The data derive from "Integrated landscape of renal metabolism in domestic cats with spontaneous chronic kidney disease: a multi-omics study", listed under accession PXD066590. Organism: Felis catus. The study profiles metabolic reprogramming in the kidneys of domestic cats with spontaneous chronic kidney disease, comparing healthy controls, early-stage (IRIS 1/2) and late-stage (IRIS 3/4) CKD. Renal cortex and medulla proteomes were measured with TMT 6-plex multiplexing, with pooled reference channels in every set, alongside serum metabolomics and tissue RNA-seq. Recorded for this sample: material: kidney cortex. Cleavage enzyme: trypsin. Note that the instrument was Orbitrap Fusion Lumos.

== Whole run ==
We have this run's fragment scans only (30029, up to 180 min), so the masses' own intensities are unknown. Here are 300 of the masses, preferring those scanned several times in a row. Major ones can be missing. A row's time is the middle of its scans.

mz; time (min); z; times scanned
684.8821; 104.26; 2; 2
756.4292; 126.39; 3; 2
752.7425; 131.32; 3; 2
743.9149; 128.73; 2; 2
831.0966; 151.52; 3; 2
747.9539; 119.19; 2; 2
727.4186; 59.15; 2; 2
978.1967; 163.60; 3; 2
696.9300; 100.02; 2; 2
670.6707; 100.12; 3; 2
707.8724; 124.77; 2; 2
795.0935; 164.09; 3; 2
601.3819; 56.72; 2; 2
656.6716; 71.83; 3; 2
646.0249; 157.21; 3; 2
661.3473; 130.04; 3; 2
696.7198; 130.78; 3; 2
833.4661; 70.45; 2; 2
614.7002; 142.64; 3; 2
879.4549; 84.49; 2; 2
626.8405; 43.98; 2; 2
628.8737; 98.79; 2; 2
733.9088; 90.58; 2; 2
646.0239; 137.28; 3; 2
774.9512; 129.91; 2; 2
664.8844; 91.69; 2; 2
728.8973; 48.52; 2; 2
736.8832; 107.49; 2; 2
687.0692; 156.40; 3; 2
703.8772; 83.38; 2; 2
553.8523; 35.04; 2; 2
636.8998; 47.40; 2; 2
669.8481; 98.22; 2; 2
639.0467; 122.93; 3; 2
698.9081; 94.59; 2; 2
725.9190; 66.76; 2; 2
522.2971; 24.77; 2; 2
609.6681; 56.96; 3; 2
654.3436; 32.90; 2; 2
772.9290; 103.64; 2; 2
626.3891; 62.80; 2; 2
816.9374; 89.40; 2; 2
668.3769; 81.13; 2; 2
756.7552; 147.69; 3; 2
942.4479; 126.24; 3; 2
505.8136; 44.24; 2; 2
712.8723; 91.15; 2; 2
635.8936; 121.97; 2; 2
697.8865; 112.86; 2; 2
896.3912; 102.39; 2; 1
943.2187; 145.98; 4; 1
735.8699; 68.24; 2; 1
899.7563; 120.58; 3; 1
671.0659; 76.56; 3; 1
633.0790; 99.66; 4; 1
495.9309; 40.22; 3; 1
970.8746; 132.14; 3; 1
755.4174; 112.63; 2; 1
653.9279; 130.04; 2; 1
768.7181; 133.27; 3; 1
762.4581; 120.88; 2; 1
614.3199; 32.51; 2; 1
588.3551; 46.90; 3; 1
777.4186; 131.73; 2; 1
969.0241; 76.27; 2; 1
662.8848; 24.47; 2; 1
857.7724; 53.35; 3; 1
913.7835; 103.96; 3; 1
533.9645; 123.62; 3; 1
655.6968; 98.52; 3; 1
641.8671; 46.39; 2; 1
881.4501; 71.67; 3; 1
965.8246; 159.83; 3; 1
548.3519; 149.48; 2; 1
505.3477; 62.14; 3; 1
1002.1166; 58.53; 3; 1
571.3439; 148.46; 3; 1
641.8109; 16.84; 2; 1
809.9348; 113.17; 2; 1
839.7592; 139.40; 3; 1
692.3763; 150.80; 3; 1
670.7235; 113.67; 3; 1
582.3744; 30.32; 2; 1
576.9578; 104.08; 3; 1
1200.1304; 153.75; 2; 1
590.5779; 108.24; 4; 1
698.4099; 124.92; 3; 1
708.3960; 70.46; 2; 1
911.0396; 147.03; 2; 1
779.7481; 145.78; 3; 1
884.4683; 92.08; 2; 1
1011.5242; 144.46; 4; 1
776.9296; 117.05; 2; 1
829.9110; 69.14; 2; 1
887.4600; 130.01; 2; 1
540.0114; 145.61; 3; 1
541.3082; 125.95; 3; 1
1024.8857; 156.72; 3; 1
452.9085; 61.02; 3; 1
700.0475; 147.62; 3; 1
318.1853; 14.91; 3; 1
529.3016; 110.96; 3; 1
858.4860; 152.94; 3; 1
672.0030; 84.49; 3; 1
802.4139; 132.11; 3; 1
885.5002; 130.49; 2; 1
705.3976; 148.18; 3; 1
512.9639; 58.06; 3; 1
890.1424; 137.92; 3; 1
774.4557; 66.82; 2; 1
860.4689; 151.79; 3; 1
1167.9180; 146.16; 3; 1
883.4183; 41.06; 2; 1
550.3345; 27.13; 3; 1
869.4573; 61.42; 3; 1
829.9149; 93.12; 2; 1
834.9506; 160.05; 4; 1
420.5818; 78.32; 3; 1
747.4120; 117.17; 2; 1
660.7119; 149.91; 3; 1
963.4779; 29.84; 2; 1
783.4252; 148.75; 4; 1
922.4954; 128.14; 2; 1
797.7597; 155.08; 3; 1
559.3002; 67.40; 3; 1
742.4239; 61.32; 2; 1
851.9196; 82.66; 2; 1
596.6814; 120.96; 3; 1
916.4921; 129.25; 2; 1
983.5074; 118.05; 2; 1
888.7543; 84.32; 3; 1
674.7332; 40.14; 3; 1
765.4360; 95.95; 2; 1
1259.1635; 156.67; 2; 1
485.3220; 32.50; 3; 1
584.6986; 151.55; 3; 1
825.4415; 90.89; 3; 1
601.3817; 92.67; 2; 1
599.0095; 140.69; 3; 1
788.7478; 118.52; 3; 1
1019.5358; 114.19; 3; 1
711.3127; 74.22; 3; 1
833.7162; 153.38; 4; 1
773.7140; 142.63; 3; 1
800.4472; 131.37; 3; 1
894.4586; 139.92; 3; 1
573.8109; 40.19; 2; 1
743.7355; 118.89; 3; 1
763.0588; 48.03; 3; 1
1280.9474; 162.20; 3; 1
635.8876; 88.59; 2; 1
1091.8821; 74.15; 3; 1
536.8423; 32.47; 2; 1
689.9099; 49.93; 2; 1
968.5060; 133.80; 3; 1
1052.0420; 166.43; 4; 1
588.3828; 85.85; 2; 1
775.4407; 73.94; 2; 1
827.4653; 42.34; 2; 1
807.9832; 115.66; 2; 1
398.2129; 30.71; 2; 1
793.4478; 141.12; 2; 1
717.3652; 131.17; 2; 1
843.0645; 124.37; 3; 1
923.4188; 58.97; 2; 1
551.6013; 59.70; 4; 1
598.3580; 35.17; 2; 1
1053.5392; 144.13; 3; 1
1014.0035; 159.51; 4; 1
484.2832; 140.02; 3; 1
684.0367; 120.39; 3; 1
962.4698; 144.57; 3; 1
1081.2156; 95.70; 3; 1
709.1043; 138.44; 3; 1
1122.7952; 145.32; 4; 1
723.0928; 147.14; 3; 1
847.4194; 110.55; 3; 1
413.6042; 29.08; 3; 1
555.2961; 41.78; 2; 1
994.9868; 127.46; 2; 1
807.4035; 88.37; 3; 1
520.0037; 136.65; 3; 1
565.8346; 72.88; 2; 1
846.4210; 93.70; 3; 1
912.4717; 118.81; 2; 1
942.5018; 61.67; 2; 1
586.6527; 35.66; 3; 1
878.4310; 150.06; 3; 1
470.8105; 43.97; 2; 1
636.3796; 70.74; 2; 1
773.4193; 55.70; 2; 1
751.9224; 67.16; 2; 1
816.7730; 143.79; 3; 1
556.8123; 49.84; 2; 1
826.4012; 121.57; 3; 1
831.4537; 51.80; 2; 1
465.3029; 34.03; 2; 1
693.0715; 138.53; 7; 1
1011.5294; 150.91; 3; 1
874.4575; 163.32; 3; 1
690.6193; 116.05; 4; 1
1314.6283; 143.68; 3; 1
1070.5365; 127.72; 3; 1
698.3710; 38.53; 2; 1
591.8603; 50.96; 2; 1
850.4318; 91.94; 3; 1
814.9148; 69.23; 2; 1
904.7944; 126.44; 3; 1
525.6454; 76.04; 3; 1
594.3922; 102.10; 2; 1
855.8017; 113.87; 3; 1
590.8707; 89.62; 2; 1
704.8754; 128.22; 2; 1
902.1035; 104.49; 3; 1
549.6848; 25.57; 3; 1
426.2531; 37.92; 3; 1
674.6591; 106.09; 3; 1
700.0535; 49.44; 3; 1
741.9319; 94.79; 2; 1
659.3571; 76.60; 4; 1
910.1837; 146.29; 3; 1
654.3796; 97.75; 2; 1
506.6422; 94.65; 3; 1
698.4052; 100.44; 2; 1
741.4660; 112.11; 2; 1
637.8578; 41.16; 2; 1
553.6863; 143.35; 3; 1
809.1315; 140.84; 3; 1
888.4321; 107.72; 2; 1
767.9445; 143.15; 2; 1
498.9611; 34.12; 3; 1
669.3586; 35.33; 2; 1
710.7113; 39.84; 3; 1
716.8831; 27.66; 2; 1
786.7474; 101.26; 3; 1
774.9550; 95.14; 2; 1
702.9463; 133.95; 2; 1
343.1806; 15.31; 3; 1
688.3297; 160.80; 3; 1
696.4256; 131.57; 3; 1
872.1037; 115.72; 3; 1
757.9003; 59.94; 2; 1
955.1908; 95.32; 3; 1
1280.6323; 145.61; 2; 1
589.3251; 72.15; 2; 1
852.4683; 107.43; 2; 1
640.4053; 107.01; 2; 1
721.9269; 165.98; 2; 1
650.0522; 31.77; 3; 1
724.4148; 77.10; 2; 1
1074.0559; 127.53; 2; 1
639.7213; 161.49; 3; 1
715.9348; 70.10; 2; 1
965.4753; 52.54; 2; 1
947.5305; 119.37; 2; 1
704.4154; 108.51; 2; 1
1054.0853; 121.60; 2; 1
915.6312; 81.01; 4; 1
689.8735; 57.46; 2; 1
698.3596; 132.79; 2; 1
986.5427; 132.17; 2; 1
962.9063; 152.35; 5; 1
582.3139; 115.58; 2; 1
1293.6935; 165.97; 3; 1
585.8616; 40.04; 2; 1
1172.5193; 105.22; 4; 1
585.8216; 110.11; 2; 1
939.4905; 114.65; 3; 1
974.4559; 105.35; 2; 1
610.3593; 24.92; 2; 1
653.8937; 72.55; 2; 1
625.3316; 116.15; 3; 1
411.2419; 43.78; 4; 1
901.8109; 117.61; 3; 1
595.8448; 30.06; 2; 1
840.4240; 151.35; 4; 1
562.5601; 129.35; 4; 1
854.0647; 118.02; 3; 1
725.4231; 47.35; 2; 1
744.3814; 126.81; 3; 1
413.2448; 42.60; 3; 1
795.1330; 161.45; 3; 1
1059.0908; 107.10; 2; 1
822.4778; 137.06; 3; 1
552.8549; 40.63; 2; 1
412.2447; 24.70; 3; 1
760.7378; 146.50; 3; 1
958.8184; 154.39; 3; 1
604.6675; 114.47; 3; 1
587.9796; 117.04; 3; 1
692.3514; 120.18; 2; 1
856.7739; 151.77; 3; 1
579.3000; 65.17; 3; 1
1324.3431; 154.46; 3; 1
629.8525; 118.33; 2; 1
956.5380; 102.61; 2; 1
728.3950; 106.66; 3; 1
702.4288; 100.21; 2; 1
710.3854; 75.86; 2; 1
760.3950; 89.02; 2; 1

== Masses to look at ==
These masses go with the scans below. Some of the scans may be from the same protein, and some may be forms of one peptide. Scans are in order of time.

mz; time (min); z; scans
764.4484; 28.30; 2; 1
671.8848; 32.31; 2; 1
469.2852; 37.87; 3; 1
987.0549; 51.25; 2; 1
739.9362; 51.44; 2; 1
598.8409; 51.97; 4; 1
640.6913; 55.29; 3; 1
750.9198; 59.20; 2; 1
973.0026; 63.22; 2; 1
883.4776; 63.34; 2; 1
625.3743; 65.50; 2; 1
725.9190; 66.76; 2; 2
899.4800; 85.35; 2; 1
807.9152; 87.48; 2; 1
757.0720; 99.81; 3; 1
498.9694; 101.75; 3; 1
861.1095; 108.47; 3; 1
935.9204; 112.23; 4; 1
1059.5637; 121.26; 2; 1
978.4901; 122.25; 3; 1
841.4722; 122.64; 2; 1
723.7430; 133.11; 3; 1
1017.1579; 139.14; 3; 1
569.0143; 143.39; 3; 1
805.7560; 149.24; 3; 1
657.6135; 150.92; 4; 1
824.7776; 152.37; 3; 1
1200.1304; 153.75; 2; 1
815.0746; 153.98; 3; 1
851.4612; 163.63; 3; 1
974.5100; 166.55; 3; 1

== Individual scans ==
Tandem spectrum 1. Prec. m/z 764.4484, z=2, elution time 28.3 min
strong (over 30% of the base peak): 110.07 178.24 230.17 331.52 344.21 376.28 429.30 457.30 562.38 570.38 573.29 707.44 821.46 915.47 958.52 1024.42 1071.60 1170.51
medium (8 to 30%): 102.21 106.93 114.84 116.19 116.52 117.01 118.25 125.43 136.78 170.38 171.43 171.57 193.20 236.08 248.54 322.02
Identified fragments: 457.30 (b2) | 821.46 (y6) | 570.38 (b3) | 230.17 (whole tag) | 562.38 (y3) | 344.21 (b1) | 958.52 (y7) | 1071.60 (y8) | 376.28 (y1) | 429.30 (a2) | 707.44 (b4) | 110.07 (H immonium)
Call: [TMT6plex]-NIIHGSDSVK[TMT6plex]
Posterior probability: 99%

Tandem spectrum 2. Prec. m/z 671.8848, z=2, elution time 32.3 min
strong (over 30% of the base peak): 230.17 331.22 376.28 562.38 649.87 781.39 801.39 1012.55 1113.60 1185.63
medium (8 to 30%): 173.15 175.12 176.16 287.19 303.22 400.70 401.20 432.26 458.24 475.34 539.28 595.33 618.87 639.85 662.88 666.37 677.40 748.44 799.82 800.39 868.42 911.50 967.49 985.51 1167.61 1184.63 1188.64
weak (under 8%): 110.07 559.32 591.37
Identified fragments: 230.17 (whole tag) | 562.38 (y3) | 781.39 (b5) | 376.28 (y1) | 1012.55 (y7) | 331.22 (b1) | 868.42 (b6) | 662.88 (prec-18^2) | 967.49 (b7) | 595.33 (a3) | 432.26 (a2) | 475.34 (y2) | 303.22 (a1)
Call: [TMT6plex]-TEYSASVK[TMT6plex]
Posterior probability: 90%

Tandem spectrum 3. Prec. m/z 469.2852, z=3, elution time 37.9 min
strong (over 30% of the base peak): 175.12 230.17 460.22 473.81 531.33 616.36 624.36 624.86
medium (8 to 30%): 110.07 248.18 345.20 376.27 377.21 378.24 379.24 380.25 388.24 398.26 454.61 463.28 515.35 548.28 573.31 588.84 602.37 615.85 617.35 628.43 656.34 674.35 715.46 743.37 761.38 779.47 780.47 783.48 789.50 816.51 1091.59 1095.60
Identified fragments: 460.22 (b2) | 473.81 (y6^2) | 230.17 (whole tag) | 175.12 (y1) | 531.33 (y7^2) | 616.36 (b7^2) | 573.31 (b3) | 515.35 (y2-17) | 463.28 (prec-18^3) | 345.20 (b1) | 761.38 (b5) | 674.35 (b4) | 628.43 (y3-17) | 715.46 (y4-17) | 656.34 (b4-18) | 816.51 (y5-17) | 743.37 (b5-18)
Call: [TMT6plex]-DDITSLK[TMT6plex]R
Posterior probability: 99%

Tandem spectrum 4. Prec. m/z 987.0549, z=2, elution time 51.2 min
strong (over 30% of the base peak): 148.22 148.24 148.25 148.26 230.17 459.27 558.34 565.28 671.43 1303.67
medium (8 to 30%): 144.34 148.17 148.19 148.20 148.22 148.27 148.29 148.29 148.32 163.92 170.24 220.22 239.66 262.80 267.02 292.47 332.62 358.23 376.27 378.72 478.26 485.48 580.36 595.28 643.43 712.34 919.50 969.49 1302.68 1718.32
Identified fragments: 671.43 (b5) | 558.34 (b4) | 230.17 (whole tag) | 459.27 (b3) | 919.50 (y8) | 1302.68 (y12) | 376.27 (y1) | 643.43 (a5) | 358.23 (b2)
Call: [TMT6plex]-GATVLPANTPGSTGSGK[TMT6plex]
Posterior probability: 90%

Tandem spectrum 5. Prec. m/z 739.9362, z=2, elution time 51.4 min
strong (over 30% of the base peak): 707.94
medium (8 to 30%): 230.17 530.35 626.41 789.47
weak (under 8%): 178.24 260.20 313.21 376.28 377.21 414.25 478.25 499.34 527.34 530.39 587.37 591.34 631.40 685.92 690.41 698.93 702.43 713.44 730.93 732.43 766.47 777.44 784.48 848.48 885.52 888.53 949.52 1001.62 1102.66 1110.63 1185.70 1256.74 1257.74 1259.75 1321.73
Identified fragments: 707.94 (prec-64^2) | 530.35 (y3) | 230.17 (whole tag) | 789.47 (y6) | 626.41 (b4-64) | 885.52 (b7-64) | 1001.62 (y8) | 527.34 (b3-64) | 888.53 (y7) | 376.28 (y1) | 631.40 (y4) | 713.44 (b5-64) | 702.43 (y5) | 784.48 (b6-64) | 591.34 (b3) | 414.25 (b2-64) | 1102.66 (y9) | 730.93 (prec-18^2) | 690.41 (b4) | 377.21 (b1) | 949.52 (b7) | 848.48 (b6) | 478.25 (b2) | 777.44 (b5)
Call: [TMT6plex]-M[Oxidation]TLVSATPGK[TMT6plex]
Posterior probability: 99%

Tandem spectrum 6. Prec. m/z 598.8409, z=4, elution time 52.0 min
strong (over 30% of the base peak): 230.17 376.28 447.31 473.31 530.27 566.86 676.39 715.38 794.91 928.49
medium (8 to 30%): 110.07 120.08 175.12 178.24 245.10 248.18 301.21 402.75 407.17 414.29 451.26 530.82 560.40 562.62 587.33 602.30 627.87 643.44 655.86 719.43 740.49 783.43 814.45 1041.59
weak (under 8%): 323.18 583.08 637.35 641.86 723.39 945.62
Identified fragments: 676.39 (y8^2) | 473.31 (y4^2) | 376.28 (y1) | 928.49 (b6) | 715.38 (b4) | 230.17 (whole tag) | 602.30 (b3) | 814.45 (b5) | 451.26 (y8^3) | 530.82 (y5^2) | 407.17 (int PGHD) | 110.07 (H immonium) | 627.87 (y7^2) | 1041.59 (b7) | 945.62 (y4)
Call: [TMT6plex]-QEDLVNIPGHDPK[TMT6plex]DK[TMT6plex]
Posterior probability: 99%

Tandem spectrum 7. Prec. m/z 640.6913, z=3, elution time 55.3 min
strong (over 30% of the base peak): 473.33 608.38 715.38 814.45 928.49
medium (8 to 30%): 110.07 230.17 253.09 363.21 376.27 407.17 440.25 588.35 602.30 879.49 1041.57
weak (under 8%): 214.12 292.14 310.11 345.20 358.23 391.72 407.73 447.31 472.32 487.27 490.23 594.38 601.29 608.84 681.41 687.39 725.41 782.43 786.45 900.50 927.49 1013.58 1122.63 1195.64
Compared with scan 6, this peptide measures about 472.28 Da lighter. Shared peaks include scan 6's b3, b4, b5, b6, b7 and y1. Moved by the same mass, divided by the ion's charge: scan 6's y4 to 473.33 (y2 here), y7^2 to 391.72 (y5^2 here), y8^2 to 440.25 (y6^2 here).
Identified fragments: 473.33 (y2) | 928.49 (b6) | 715.38 (b4) | 814.45 (b5) | 602.30 (b3) | 879.49 (y6) | 440.25 (y6^2) | 1041.57 (b7) | 407.17 (int PGHD) | 230.17 (whole tag) | 588.35 (y3) | 110.07 (H immonium) | 376.27 (y1) | 253.09 (int HD) | 363.21 (y4^2) | 782.43 (y5) | 292.14 (int PGH) | 900.50 (a6) | 1013.58 (a7) | 391.72 (y5^2) | 1195.64 (b9) | 487.27 (b2) | 310.11 (int GHD) | 687.39 (a4) | 786.45 (a5) | 214.12 (int VN) | 725.41 (y4) | 358.23 (b1)
Call: [TMT6plex]-QEDLVNIPGHDPK[TMT6plex]
Posterior probability: 99%

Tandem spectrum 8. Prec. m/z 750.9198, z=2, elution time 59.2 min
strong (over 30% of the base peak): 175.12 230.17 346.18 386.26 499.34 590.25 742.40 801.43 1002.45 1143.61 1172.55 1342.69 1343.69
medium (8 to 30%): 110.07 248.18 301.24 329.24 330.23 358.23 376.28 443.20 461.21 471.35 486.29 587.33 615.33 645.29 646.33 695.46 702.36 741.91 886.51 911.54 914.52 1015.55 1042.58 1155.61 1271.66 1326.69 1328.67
Identified fragments: 230.17 (whole tag) | 1143.61 (y11) | 175.12 (y1) | 742.40 (prec-17^2) | 801.43 (b6) | 358.23 (b1) | 914.52 (b7) | 886.51 (y8) | 330.23 (a1) | 702.36 (b5) | 615.33 (b4) | 1015.55 (y9) | 741.91 (prec-18^2) | 486.29 (b3) | 1042.58 (b8) | 587.33 (y5)
Call: [TMT6plex]-QGAESVLQNGLR
Posterior probability: 99%

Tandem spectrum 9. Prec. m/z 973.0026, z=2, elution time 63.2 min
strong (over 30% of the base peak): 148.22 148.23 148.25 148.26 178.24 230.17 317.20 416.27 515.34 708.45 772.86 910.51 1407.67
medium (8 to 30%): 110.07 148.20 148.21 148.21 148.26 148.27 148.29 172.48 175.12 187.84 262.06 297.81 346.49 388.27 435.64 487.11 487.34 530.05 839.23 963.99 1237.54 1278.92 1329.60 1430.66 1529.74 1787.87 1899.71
Identified fragments: 708.45 (y6) | 416.27 (b2) | 910.51 (y8) | 772.86 (b13^2) | 230.17 (whole tag) | 317.20 (b1) | 1407.67 (b12) | 515.34 (b3) | 1237.54 (b10) | 1529.74 (y14) | 1430.66 (y13) | 388.27 (a2) | 175.12 (y1) | 963.99 (prec-18^2) | 487.34 (a3) | 110.07 (H immonium)
Call: [TMT6plex]-SVVTGSC[Carbamidomethyl]DSDGLHIIR
Posterior probability: 99%

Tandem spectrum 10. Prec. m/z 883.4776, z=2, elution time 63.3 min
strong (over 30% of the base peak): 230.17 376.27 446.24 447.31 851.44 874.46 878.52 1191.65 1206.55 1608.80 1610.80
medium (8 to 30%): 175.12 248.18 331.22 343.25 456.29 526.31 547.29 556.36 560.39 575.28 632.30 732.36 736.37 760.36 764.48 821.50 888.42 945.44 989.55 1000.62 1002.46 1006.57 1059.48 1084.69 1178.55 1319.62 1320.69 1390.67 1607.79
Identified fragments: 230.17 (whole tag) | 446.24 (b2) | 376.27 (y1) | 447.31 (y2) | 878.52 (y7) | 874.46 (prec-18^2) | 1191.65 (y10) | 1206.55 (b10) | 888.42 (b6) | 1319.62 (b11) | 760.36 (b5) | 1320.69 (y11) | 575.28 (b3) | 560.39 (y3) | 1178.55 (a10) | 1059.48 (b9) | 821.50 (y6) | 331.22 (b1) | 764.48 (y5) | 1006.57 (y8) | 1390.67 (b12) | 945.44 (b7) | 732.36 (a5) | 632.30 (b4) | 989.55 (y8-17) | 547.29 (a3) | 1002.46 (b8)
Call: [TMT6plex]-TDEGQQGGGFLAK[TMT6plex]
Posterior probability: 99%

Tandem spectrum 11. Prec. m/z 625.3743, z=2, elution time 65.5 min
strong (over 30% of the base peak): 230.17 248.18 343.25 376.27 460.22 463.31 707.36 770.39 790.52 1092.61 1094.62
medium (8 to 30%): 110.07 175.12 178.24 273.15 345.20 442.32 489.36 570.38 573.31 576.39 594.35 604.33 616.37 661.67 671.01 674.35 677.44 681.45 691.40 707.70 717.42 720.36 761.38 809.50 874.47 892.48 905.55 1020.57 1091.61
Relative to scan 3, the neutral mass is about 156.10 Da lighter. Recurring here: that scan's b1, b2, b3, b4 and b5.
Identified fragments: 230.17 (whole tag) | 460.22 (b2) | 376.27 (y1) | 790.52 (y5) | 677.44 (y4) | 345.20 (b1) | 576.39 (y3) | 573.31 (b3) | 905.55 (y6) | 761.38 (b5) | 616.37 (prec-18^2) | 489.36 (y2) | 874.47 (b6) | 674.35 (b4)
Call: [TMT6plex]-DDITSLK[TMT6plex]
Posterior probability: 99%

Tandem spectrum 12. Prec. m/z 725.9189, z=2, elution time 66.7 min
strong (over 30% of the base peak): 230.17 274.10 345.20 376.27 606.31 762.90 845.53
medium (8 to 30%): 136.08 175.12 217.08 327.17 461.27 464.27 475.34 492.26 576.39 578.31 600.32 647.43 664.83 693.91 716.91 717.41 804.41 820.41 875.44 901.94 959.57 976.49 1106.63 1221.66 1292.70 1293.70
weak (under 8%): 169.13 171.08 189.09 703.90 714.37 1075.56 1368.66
Identified fragments: 845.53 (y6) | 606.31 (b3) | 230.17 (whole tag) | 376.27 (y1) | 345.20 (b1) | 717.41 (prec-17^2) | 576.39 (y3) | 492.26 (b2) | 578.31 (a3) | 647.43 (y4) | 475.34 (y2) | 1106.63 (y8) | 976.49 (b7) | 716.91 (prec-18^2) | 875.44 (b6) | 464.27 (a2) | 959.57 (y7) | 804.41 (b5) | 1075.56 (b8)
Call: [TMT6plex]-DFNPTATVK[TMT6plex]
Posterior probability: 99%

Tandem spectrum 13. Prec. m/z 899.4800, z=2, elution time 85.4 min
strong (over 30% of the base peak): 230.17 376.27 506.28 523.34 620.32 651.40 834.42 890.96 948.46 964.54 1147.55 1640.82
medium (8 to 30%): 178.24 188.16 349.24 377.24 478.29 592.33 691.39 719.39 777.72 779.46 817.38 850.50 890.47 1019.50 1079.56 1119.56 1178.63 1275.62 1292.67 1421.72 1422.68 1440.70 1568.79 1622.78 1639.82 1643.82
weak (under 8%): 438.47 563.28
Identified fragments: 230.17 (whole tag) | 834.42 (b5) | 890.96 (prec-17^2) | 376.27 (y1) | 620.32 (b3) | 964.54 (y6) | 506.28 (b2) | 1147.55 (b8) | 523.34 (y2) | 651.40 (y3) | 948.46 (b6) | 377.24 (b1) | 1079.56 (y7) | 779.46 (y4) | 1019.50 (b7) | 719.39 (b4) | 1422.68 (b10) | 349.24 (a1) | 1275.62 (b9) | 890.47 (prec-18^2) | 1421.72 (y10) | 1292.67 (y9) | 850.50 (y5) | 1178.63 (y8) | 592.33 (a3) | 478.29 (a2) | 691.39 (a4) | 1119.56 (a8) | 817.38 (b5-17)
Call: [TMT6plex]-FENVDNAQQFK[TMT6plex]
Posterior probability: 99%

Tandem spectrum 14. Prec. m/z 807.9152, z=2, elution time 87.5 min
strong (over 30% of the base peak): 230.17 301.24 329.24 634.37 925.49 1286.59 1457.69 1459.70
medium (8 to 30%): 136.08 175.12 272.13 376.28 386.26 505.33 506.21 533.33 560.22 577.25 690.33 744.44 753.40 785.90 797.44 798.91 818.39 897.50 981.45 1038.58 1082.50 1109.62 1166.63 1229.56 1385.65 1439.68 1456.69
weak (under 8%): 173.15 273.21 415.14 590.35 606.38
Identified fragments: 230.17 (whole tag) | 1286.59 (y11) | 925.49 (b6) | 301.24 (a1) | 634.37 (b4) | 329.24 (b1) | 175.12 (y1) | 981.45 (y8) | 797.44 (b5) | 1082.50 (y9) | 1038.58 (b7) | 533.33 (b3) | 386.26 (b2) | 1229.56 (y10) | 577.25 (y5) | 1109.62 (b8) | 272.13 (y2-17) | 798.91 (prec-18^2) | 136.08 (Y immonium) | 690.33 (y6) | 818.39 (y7) | 505.33 (a3) | 897.50 (a6) | 560.22 (y5-17) | 1166.63 (b9) | 506.21 (y4) | 606.38 (a4)
Call: [TMT6plex]-VGFTYQIAGC[Carbamidomethyl]NR
Posterior probability: 99%

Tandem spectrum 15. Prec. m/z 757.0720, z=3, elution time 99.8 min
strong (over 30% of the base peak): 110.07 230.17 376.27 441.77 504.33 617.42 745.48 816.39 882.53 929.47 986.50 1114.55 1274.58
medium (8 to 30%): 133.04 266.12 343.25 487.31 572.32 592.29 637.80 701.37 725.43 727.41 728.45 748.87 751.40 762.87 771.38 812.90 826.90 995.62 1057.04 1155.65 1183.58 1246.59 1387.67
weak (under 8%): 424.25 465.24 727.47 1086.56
Identified fragments: 816.39 (b5) | 617.42 (y3) | 745.48 (y4) | 504.33 (y2) | 882.53 (y5) | 110.07 (H immonium) | 230.17 (whole tag) | 376.27 (y1) | 1114.55 (b8) | 986.50 (b7) | 929.47 (b6) | 1274.58 (b9) | 441.77 (y5^2) | 826.90 (b12^2) | 572.32 (b3) | 751.40 (prec-17^3) | 1387.67 (b10) | 728.45 (y4-17) | 762.87 (b11^2) | 266.12 (int HQ) | 133.04 (C(cam) immonium) | 343.25 (b1) | 487.31 (y2-17) | 727.41 (y10^2) | 701.37 (b4) | 1155.65 (y7) | 995.62 (y6) | 1246.59 (a9) | 727.47 (y4-18) | 1086.56 (a8)
Call: [TMT6plex]-LNDEDLGQC[Carbamidomethyl]LHQIQK[TMT6plex]
Posterior probability: 99%

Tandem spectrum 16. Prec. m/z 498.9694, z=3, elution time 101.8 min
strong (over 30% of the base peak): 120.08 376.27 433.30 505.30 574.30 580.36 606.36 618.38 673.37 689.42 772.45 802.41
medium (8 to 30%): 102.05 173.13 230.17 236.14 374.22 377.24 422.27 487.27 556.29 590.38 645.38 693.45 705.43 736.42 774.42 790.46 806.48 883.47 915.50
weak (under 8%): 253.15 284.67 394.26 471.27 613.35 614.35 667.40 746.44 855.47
Identified fragments: 606.36 (y3) | 376.27 (y1) | 618.38 (b3) | 505.30 (b2) | 120.08 (F immonium) | 772.45 (b5-18) | 689.42 (b4) | 230.17 (whole tag) | 790.46 (b5) | 102.05 (E immonium) | 806.48 (y5) | 705.43 (y4) | 377.24 (b1) | 590.38 (a3)
Call: [TMT6plex]-FQIATVTEK[TMT6plex]
Posterior probability: 99%

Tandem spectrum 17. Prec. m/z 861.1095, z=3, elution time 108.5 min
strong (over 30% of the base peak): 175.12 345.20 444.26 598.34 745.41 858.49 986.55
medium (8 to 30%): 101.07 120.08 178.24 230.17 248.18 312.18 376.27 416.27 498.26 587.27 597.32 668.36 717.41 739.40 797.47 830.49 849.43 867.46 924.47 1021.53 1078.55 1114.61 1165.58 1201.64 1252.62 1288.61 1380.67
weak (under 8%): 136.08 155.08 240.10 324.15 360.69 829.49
Identified fragments: 745.41 (b5) | 858.49 (b6) | 444.26 (b2) | 598.34 (b4) | 986.55 (b7) | 345.20 (b1) | 175.12 (y1) | 717.41 (a5) | 1165.58 (y11) | 1078.55 (y10) | 230.17 (whole tag) | 1252.62 (y12) | 101.07 (Q immonium) | 1021.53 (y9) | 498.26 (y3) | 739.40 (y6) | 668.36 (y5) | 120.08 (F immonium) | 416.27 (a2) | 312.18 (y2) | 867.46 (y7) | 830.49 (a6) | 597.32 (y4) | 924.47 (y8) | 1380.67 (y13) | 1114.61 (b8) | 1201.64 (b9) | 155.08 (int PG) | 324.15 (int WH)
Call: [TMT6plex]-DVPGFLQQSQSSGPGQAAVWHR
Posterior probability: 99%

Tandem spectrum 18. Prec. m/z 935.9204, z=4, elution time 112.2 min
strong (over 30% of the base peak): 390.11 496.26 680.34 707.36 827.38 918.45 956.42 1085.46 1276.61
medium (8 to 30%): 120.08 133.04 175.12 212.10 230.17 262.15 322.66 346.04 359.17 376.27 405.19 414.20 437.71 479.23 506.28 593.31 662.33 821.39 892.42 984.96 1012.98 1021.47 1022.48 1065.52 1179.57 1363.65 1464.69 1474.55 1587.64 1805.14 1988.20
Identified fragments: 918.45 (y8) | 1276.61 (y11) | 707.36 (y6) | 1085.46 (b7) | 956.42 (b6) | 680.34 (b4) | 827.38 (b5) | 496.26 (y4) | 390.11 (int C[Carbamidomethyl]GGD) | 662.33 (b4-18) | 506.28 (b2) | 593.31 (b3) | 212.10 (int PN) | 1065.52 (y9) | 1363.65 (y12) | 230.17 (whole tag) | 1021.47 (b7-64) | 1464.69 (y13) | 1012.98 (y19^2) | 1474.55 (b11) | 892.42 (b6-64) | 133.04 (C(cam) immonium) | 175.12 (y1) | 120.08 (F immonium) | 821.39 (y7) | 262.15 (y2) | 479.23 (y4-17) | 414.20 (int GDLQ) | 359.17 (int PNF) | 1587.64 (b12)
Call: [TMT6plex]-FESSM[Oxidation]EEC[Carbamidomethyl]GGDLQGPTGTFTSPNFPNPNPHSR isolated at M+1
Posterior probability: 99%

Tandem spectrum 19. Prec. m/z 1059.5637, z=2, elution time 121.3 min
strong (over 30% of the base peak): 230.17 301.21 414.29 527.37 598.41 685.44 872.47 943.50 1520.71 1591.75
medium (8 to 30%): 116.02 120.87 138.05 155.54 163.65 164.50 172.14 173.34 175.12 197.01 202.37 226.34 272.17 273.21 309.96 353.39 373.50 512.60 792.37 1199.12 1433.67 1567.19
Identified fragments: 527.37 (b3) | 414.29 (b2) | 301.21 (b1) | 230.17 (whole tag) | 598.41 (b4) | 1520.71 (y15) | 872.47 (y8) | 685.44 (b5) | 1591.75 (y16) | 943.50 (y9) | 272.17 (y2) | 1433.67 (y14) | 175.12 (y1) | 273.21 (a1)
Call: [TMT6plex]-ALLASSC[Carbamidomethyl]GSVAPASIMTPR
Posterior probability: 99%

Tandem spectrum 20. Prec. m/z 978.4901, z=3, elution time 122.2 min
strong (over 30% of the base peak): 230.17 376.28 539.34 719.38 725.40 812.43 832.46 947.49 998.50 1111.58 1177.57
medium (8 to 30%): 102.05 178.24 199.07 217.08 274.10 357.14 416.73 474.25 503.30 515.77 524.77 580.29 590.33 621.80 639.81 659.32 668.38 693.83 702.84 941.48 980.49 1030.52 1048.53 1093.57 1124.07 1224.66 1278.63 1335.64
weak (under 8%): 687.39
Identified fragments: 998.50 (y7) | 947.49 (b7) | 719.38 (b5) | 1177.57 (b9) | 725.40 (y4) | 832.46 (b6) | 812.43 (y5) | 1111.58 (y8) | 376.28 (y1) | 539.34 (y2) | 230.17 (whole tag) | 1048.53 (b8) | 503.30 (b3) | 1278.63 (b10) | 941.48 (y6) | 1335.64 (b11) | 199.07 (int SE-18) | 217.08 (int SE) | 1224.66 (y9) | 590.33 (b4) | 1030.52 (b8-18) | 102.05 (E immonium) | 980.49 (y7-18) | 1093.57 (y8-18) | 668.38 (y3) | 274.10 (int GSE)
Call: [TMT6plex]-SSVSEIDTETGSEASILGESGEYK[TMT6plex]
Posterior probability: 99%

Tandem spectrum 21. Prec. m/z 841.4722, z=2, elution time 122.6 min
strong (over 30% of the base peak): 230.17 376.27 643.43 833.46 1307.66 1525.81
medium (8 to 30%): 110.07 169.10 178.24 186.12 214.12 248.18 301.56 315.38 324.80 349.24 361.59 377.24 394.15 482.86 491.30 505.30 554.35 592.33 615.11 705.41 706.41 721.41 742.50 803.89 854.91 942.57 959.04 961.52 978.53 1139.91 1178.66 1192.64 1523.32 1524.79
Identified fragments: 230.17 (whole tag) | 376.27 (y1) | 833.46 (b5) | 592.33 (b3) | 505.30 (b2) | 377.24 (b1) | 491.30 (y2) | 961.52 (b6) | 705.41 (b4) | 721.41 (y4) | 349.24 (a1)
Call: [TMT6plex]-FQSLQQMVDK[TMT6plex]
Posterior probability: 99%

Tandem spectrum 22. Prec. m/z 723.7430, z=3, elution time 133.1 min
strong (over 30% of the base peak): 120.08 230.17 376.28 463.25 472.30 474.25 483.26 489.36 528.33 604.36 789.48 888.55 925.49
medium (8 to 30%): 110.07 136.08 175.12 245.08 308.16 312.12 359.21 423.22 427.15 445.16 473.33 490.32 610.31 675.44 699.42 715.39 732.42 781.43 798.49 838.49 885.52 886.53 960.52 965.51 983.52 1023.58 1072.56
Identified fragments: 376.28 (y1) | 230.17 (whole tag) | 472.30 (b2) | 604.36 (y3) | 965.51 (b7-18) | 781.43 (b5) | 983.52 (b7) | 732.42 (y4) | 715.39 (y4-17) | 960.52 (y6) | 423.22 (int LPPD) | 490.32 (y2) | 359.21 (b1)
Call: [TMT6plex]-ELPPDTTLLDLQNNK[TMT6plex]
Posterior probability: 99%

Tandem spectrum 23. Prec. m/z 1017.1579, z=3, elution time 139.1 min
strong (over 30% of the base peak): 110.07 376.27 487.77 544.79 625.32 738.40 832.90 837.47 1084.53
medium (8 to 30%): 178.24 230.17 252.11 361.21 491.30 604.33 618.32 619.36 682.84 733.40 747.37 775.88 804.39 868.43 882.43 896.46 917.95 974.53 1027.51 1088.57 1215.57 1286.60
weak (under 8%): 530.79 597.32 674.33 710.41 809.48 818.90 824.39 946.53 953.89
Identified fragments: 837.47 (b5) | 738.40 (b4) | 544.79 (b7^2) | 832.90 (b13^2) | 376.27 (y1) | 110.07 (H immonium) | 1084.53 (y7) | 487.77 (b6^2) | 625.32 (b3) | 230.17 (whole tag) | 618.32 (b8^2) | 682.84 (b9^2) | 747.37 (b10^2) | 896.46 (y5) | 1215.57 (y8) | 1286.60 (y9) | 804.39 (b12^2) | 974.53 (b6) | 733.40 (y4) | 491.30 (y2) | 882.43 (b14^2) | 917.95 (b15^2) | 775.88 (b11^2) | 619.36 (y3) | 252.11 (int HN) | 361.21 (b1) | 1027.51 (y6) | 1088.57 (b7) | 710.41 (a4) | 674.33 (b9-17^2) | 824.39 (b13-17^2) | 809.48 (a5) | 597.32 (a3) | 946.53 (a6)
Call: [TMT6plex]-MTYLVHNFEEGGGVAMGMYNQDK[TMT6plex]
Posterior probability: 99%

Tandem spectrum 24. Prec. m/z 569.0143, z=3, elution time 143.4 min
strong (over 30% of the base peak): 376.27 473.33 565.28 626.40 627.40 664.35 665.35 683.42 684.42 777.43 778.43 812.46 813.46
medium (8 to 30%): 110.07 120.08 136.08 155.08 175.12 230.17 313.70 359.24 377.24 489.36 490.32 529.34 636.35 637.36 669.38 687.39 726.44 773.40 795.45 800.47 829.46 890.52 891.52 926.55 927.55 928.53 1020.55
Identified fragments: 473.33 (y2) | 376.27 (y1) | 1020.55 (b8) | 230.17 (whole tag) | 687.39 (b5) | 136.08 (Y immonium) | 800.47 (b6) | 669.38 (b5-18)
Call: [TMT6plex]-DALASIYGVIPK[TMT6plex]
Posterior probability: 90%

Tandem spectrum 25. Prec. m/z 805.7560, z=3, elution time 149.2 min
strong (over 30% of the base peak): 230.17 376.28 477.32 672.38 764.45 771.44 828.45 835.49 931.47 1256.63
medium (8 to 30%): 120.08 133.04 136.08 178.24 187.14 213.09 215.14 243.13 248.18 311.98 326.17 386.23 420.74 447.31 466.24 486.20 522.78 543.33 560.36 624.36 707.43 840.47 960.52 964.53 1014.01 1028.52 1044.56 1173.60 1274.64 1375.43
Identified fragments: 931.47 (b6) | 771.44 (b5) | 672.38 (b4) | 764.45 (y5-64) | 376.28 (y1) | 835.49 (y6-64) | 828.45 (y5) | 230.17 (whole tag) | 1256.63 (b9-18) | 477.32 (y2) | 1044.56 (b7) | 964.53 (y7-64) | 1173.60 (b8) | 133.04 (C(cam) immonium) | 560.36 (y3-64) | 624.36 (y3) | 707.43 (y4-64) | 120.08 (F immonium) | 543.33 (b3) | 1028.52 (y7) | 215.14 (int TI) | 1274.64 (b9) | 243.13 (int LE) | 187.14 (int TI-28)
Call: [TMT6plex]-ALEEVC[Carbamidomethyl]IETIEAGFM[Oxidation]TK[TMT6plex]
Posterior probability: 99%

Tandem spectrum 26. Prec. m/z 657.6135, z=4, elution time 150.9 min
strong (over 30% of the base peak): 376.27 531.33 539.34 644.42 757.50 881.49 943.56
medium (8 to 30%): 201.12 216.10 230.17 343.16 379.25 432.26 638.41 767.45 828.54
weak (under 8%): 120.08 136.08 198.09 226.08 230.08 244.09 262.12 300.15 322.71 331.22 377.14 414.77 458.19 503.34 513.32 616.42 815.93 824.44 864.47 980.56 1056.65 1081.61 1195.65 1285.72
Identified fragments: 539.34 (y2) | 644.42 (b4) | 943.56 (b7) | 531.33 (b3) | 376.27 (y1) | 881.49 (y5) | 757.50 (b5) | 638.41 (y3) | 828.54 (b6) | 767.45 (y4) | 343.16 (int DIN) | 230.17 (whole tag) | 432.26 (b2) | 201.12 (int TV) | 216.10 (int NT) | 244.09 (int NE) | 300.15 (int LAD) | 980.56 (y6) | 230.08 (int ND) | 120.08 (F immonium) | 1056.65 (b8) | 377.14 (int NDF) | 136.08 (Y immonium) | 503.34 (a3) | 1285.72 (b10) | 616.42 (a4) | 226.08 (int NE-18) | 1081.61 (y7) | 331.22 (b1) | 1195.65 (y8) | 458.19 (int DIND) | 513.32 (b3-18) | 864.47 (y5-17) | 262.12 (int FN) | 198.09 (int NT-18)
Call: [TMT6plex]-TTVLLADINDFNTVNEVYK[TMT6plex]
Posterior probability: 99%

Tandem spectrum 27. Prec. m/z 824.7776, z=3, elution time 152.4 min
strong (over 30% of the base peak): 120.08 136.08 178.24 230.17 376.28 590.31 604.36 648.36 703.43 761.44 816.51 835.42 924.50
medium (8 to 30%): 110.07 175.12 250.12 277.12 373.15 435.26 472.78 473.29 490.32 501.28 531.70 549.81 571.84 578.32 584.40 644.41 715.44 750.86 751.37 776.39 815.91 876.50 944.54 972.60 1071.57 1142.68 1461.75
Identified fragments: 761.44 (b5) | 120.08 (F immonium) | 924.50 (b6) | 703.43 (y4) | 604.36 (y3) | 230.17 (whole tag) | 376.28 (y1) | 648.36 (b4) | 136.08 (Y immonium) | 816.51 (y5) | 1071.57 (b7) | 490.32 (y2) | 501.28 (b3) | 972.60 (y7) | 473.29 (a3) | 277.12 (int FE)
Call: [TMT6plex]-DGVFLYFEDNAGVIVNNK[TMT6plex]
Posterior probability: 99%

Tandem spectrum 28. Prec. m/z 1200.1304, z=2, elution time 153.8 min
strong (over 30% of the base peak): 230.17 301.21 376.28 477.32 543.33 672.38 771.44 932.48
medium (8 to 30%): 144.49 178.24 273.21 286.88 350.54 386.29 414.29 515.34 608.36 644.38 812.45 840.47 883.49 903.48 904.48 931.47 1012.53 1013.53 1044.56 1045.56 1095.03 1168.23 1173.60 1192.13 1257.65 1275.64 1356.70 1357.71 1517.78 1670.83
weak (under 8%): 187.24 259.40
Compared with scan 25, the neutral mass is about 16.00 Da lighter. The peaks in common include scan 25's b3, b4, b5, b6, b7, b8, y1 and y2. Moved by the same mass: that scan's y3 to 608.36, y5 to 812.45, y7 to 1012.53.
Identified fragments: 230.17 (whole tag) | 672.38 (b4) | 301.21 (b1) | 771.44 (b5) | 543.33 (b3) | 376.28 (y1) | 477.32 (y2) | 932.48 (b6 isotope) | 931.47 (b6) | 883.49 (y6) | 414.29 (b2) | 812.45 (y5) | 1013.53 (y7 isotope) | 608.36 (y3) | 1012.53 (y7) | 1173.60 (b8) | 273.21 (a1) | 644.38 (a4) | 1044.56 (b7) | 515.34 (a3) | 903.48 (a6) | 386.29 (a2)
Call: [TMT6plex]-ALEEVC[Carbamidomethyl]IETIEAGFMTK[TMT6plex]
Posterior probability: 99%

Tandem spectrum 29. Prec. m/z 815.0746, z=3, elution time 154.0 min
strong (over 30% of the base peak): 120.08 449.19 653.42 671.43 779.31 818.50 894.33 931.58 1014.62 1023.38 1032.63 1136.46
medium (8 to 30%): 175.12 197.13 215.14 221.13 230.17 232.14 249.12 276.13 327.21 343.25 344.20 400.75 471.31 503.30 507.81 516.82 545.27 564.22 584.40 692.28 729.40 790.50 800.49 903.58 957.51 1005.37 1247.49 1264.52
Identified fragments: 818.50 (b5) | 120.08 (F immonium) | 671.43 (b4) | 1023.38 (y8) | 931.58 (b6) | 779.31 (y6) | 1136.46 (y9) | 894.33 (y7) | 1014.62 (b7-18) | 1032.63 (b7) | 449.19 (y3) | 653.42 (b4-18) | 471.31 (b2) | 584.40 (b3) | 800.49 (b5-18) | 790.50 (a5) | 221.13 (int TF-28) | 564.22 (y4) | 230.17 (whole tag) | 276.13 (int FQ) | 1247.49 (y10-17) | 215.14 (int IT) | 249.12 (int TF) | 343.25 (b1) | 197.13 (int IT-18) | 175.12 (y1) | 1005.37 (y8-18) | 1264.52 (y10) | 692.28 (y5) | 903.58 (a6)
Call: [TMT6plex]-LQLSFITFQLEDSQDC[Carbamidomethyl]NR
Posterior probability: 99%

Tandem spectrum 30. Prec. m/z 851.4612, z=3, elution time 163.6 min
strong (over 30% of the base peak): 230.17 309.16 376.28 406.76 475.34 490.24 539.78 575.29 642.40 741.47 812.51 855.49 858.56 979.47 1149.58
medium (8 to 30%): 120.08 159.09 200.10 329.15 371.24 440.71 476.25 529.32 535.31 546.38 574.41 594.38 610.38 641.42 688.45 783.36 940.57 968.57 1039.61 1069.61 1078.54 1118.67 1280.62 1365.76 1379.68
Identified fragments: 376.28 (y1) | 979.47 (b7) | 475.34 (y2) | 230.17 (whole tag) | 1149.58 (b9) | 858.56 (y6) | 783.36 (b5) | 688.45 (y4) | 1280.62 (b10) | 1078.54 (b8) | 159.09 (W immonium) | 1379.68 (b11) | 574.41 (y3)
Call: [TMT6plex]-YMN[Deamidated]SGPVVAMVWEGLNVVK[TMT6plex]
Posterior probability: 90%

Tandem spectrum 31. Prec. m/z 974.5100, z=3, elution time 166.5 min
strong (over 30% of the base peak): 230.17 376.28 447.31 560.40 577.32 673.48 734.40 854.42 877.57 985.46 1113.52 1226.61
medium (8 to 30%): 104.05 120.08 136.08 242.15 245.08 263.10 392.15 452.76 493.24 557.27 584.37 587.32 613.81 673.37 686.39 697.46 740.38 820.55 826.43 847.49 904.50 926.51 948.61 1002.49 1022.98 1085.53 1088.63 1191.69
Identified fragments: 1113.52 (b7) | 376.28 (y1) | 447.31 (y2) | 854.42 (b5) | 877.57 (y6) | 560.40 (y3) | 1226.61 (b8) | 985.46 (b6) | 673.48 (y4) | 577.32 (b3) | 230.17 (whole tag) | 948.61 (y7) | 120.08 (F immonium) | 740.38 (b4) | 820.55 (y5) | 392.15 (int FDE) | 104.05 (M immonium) | 1191.69 (y9) | 1085.53 (a7) | 136.08 (Y immonium) | 245.08 (int DE) | 263.10 (int FD) | 826.43 (a5) | 242.15 (int QI)
Call: [TMT6plex]-AFEYNMQIFDELDQAGFLLAK[TMT6plex]
Posterior probability: 99%

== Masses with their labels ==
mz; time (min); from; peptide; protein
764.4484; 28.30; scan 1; [TMT6plex]-NIIHGSDSVK[TMT6plex]; NME2
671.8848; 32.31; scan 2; [TMT6plex]-TEYSASVK[TMT6plex]; -
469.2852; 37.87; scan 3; [TMT6plex]-DDITSLK[TMT6plex]R; CUBN
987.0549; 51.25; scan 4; [TMT6plex]-GATVLPANTPGSTGSGK[TMT6plex]; OSBP
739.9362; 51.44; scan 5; [TMT6plex]-M[Oxidation]TLVSATPGK[TMT6plex]; ACOT13
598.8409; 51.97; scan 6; [TMT6plex]-QEDLVNIPGHDPK[TMT6plex]DK[TMT6plex]; SLC5A12
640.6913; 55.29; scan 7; [TMT6plex]-QEDLVNIPGHDPK[TMT6plex]; SLC5A12
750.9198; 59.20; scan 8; [TMT6plex]-QGAESVLQNGLR; SLC5A12
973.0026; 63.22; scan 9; [TMT6plex]-SVVTGSC[Carbamidomethyl]DSDGLHIIR; CUBN
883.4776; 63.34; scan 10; [TMT6plex]-TDEGQQGGGFLAK[TMT6plex]; CUBN
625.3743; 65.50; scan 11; [TMT6plex]-DDITSLK[TMT6plex]; CUBN
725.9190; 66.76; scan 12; [TMT6plex]-DFNPTATVK[TMT6plex]; HK1
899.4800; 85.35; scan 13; [TMT6plex]-FENVDNAQQFK[TMT6plex]; HMOX2
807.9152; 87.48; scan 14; [TMT6plex]-VGFTYQIAGC[Carbamidomethyl]NR; CUBN
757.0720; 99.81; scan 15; [TMT6plex]-LNDEDLGQC[Carbamidomethyl]LHQIQK[TMT6plex]; CUBN
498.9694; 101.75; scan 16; [TMT6plex]-FQIATVTEK[TMT6plex]; PSMB4
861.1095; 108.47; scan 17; [TMT6plex]-DVPGFLQQSQSSGPGQAAVWHR; PSMD13
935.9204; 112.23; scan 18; [TMT6plex]-FESSM[Oxidation]EEC[Carbamidomethyl]GGDLQGPTGTFTSPNFPNPNPHSR isolated at M+1; CUBN
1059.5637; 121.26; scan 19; [TMT6plex]-ALLASSC[Carbamidomethyl]GSVAPASIMTPR; CUBN
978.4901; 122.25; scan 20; [TMT6plex]-SSVSEIDTETGSEASILGESGEYK[TMT6plex]; PTRH2
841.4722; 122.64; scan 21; [TMT6plex]-FQSLQQMVDK[TMT6plex]; CUBN
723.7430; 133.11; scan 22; [TMT6plex]-ELPPDTTLLDLQNNK[TMT6plex]; DCN
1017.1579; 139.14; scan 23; [TMT6plex]-MTYLVHNFEEGGGVAMGMYNQDK[TMT6plex]; IDH1
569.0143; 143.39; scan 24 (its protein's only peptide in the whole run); [TMT6plex]-DALASIYGVIPK[TMT6plex]; RNASET2 (rests on one peptide)
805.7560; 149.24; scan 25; [TMT6plex]-ALEEVC[Carbamidomethyl]IETIEAGFM[Oxidation]TK[TMT6plex]; IDH1
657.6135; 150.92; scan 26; [TMT6plex]-TTVLLADINDFNTVNEVYK[TMT6plex]; 2-iminobutanoate/2-iminopropanoate deaminase (A0ABI7YKF6)
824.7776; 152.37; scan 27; [TMT6plex]-DGVFLYFEDNAGVIVNNK[TMT6plex]; RPL23
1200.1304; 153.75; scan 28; [TMT6plex]-ALEEVC[Carbamidomethyl]IETIEAGFMTK[TMT6plex]; IDH1
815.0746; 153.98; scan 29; [TMT6plex]-LQLSFITFQLEDSQDC[Carbamidomethyl]NR; CUBN
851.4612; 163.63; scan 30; [TMT6plex]-YMN[Deamidated]SGPVVAMVWEGLNVVK[TMT6plex]; NME2
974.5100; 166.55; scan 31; [TMT6plex]-AFEYNMQIFDELDQAGFLLAK[TMT6plex]; HMOX2

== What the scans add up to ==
- Scans 1 and 30: 2 peptides of Nucleoside diphosphate kinase (NME2, A0ABI7Y4P9). These scans cover residues 67-85 and 115-124 of its 152 residues.
- Scans 3, 9, 10, 11, 14, 15, 18, 19, 21 and 29: 10 peptides of Cubilin (CUBN, A0ABI7YTC7). These scans cover residues 70-84, 87-94, 121-130, 1258-1270, 1773-1790, 2442-2473, 2874-2892, 2968-2983 and 3383-3394 of its 3620 residues.
- Scans 6, 7 and 8: 3 peptides of Solute carrier family 5 member 12 (SLC5A12, A0ABI7XJU8). These scans cover residues 580-606 of its 619 residues.
- Scans 13 and 31: 2 peptides of heme oxygenase (biliverdin-producing) (HMOX2, A0ABI7WGS2). These scans cover residues 189-199 and 226-246 of its 316 residues.
- Scans 23, 25 and 28: 2 peptides of Isocitrate dehydrogenase [NADP] (IDH1, A0ABI7YFB6). These scans cover residues 165-187 and 369-385 of its 425 residues.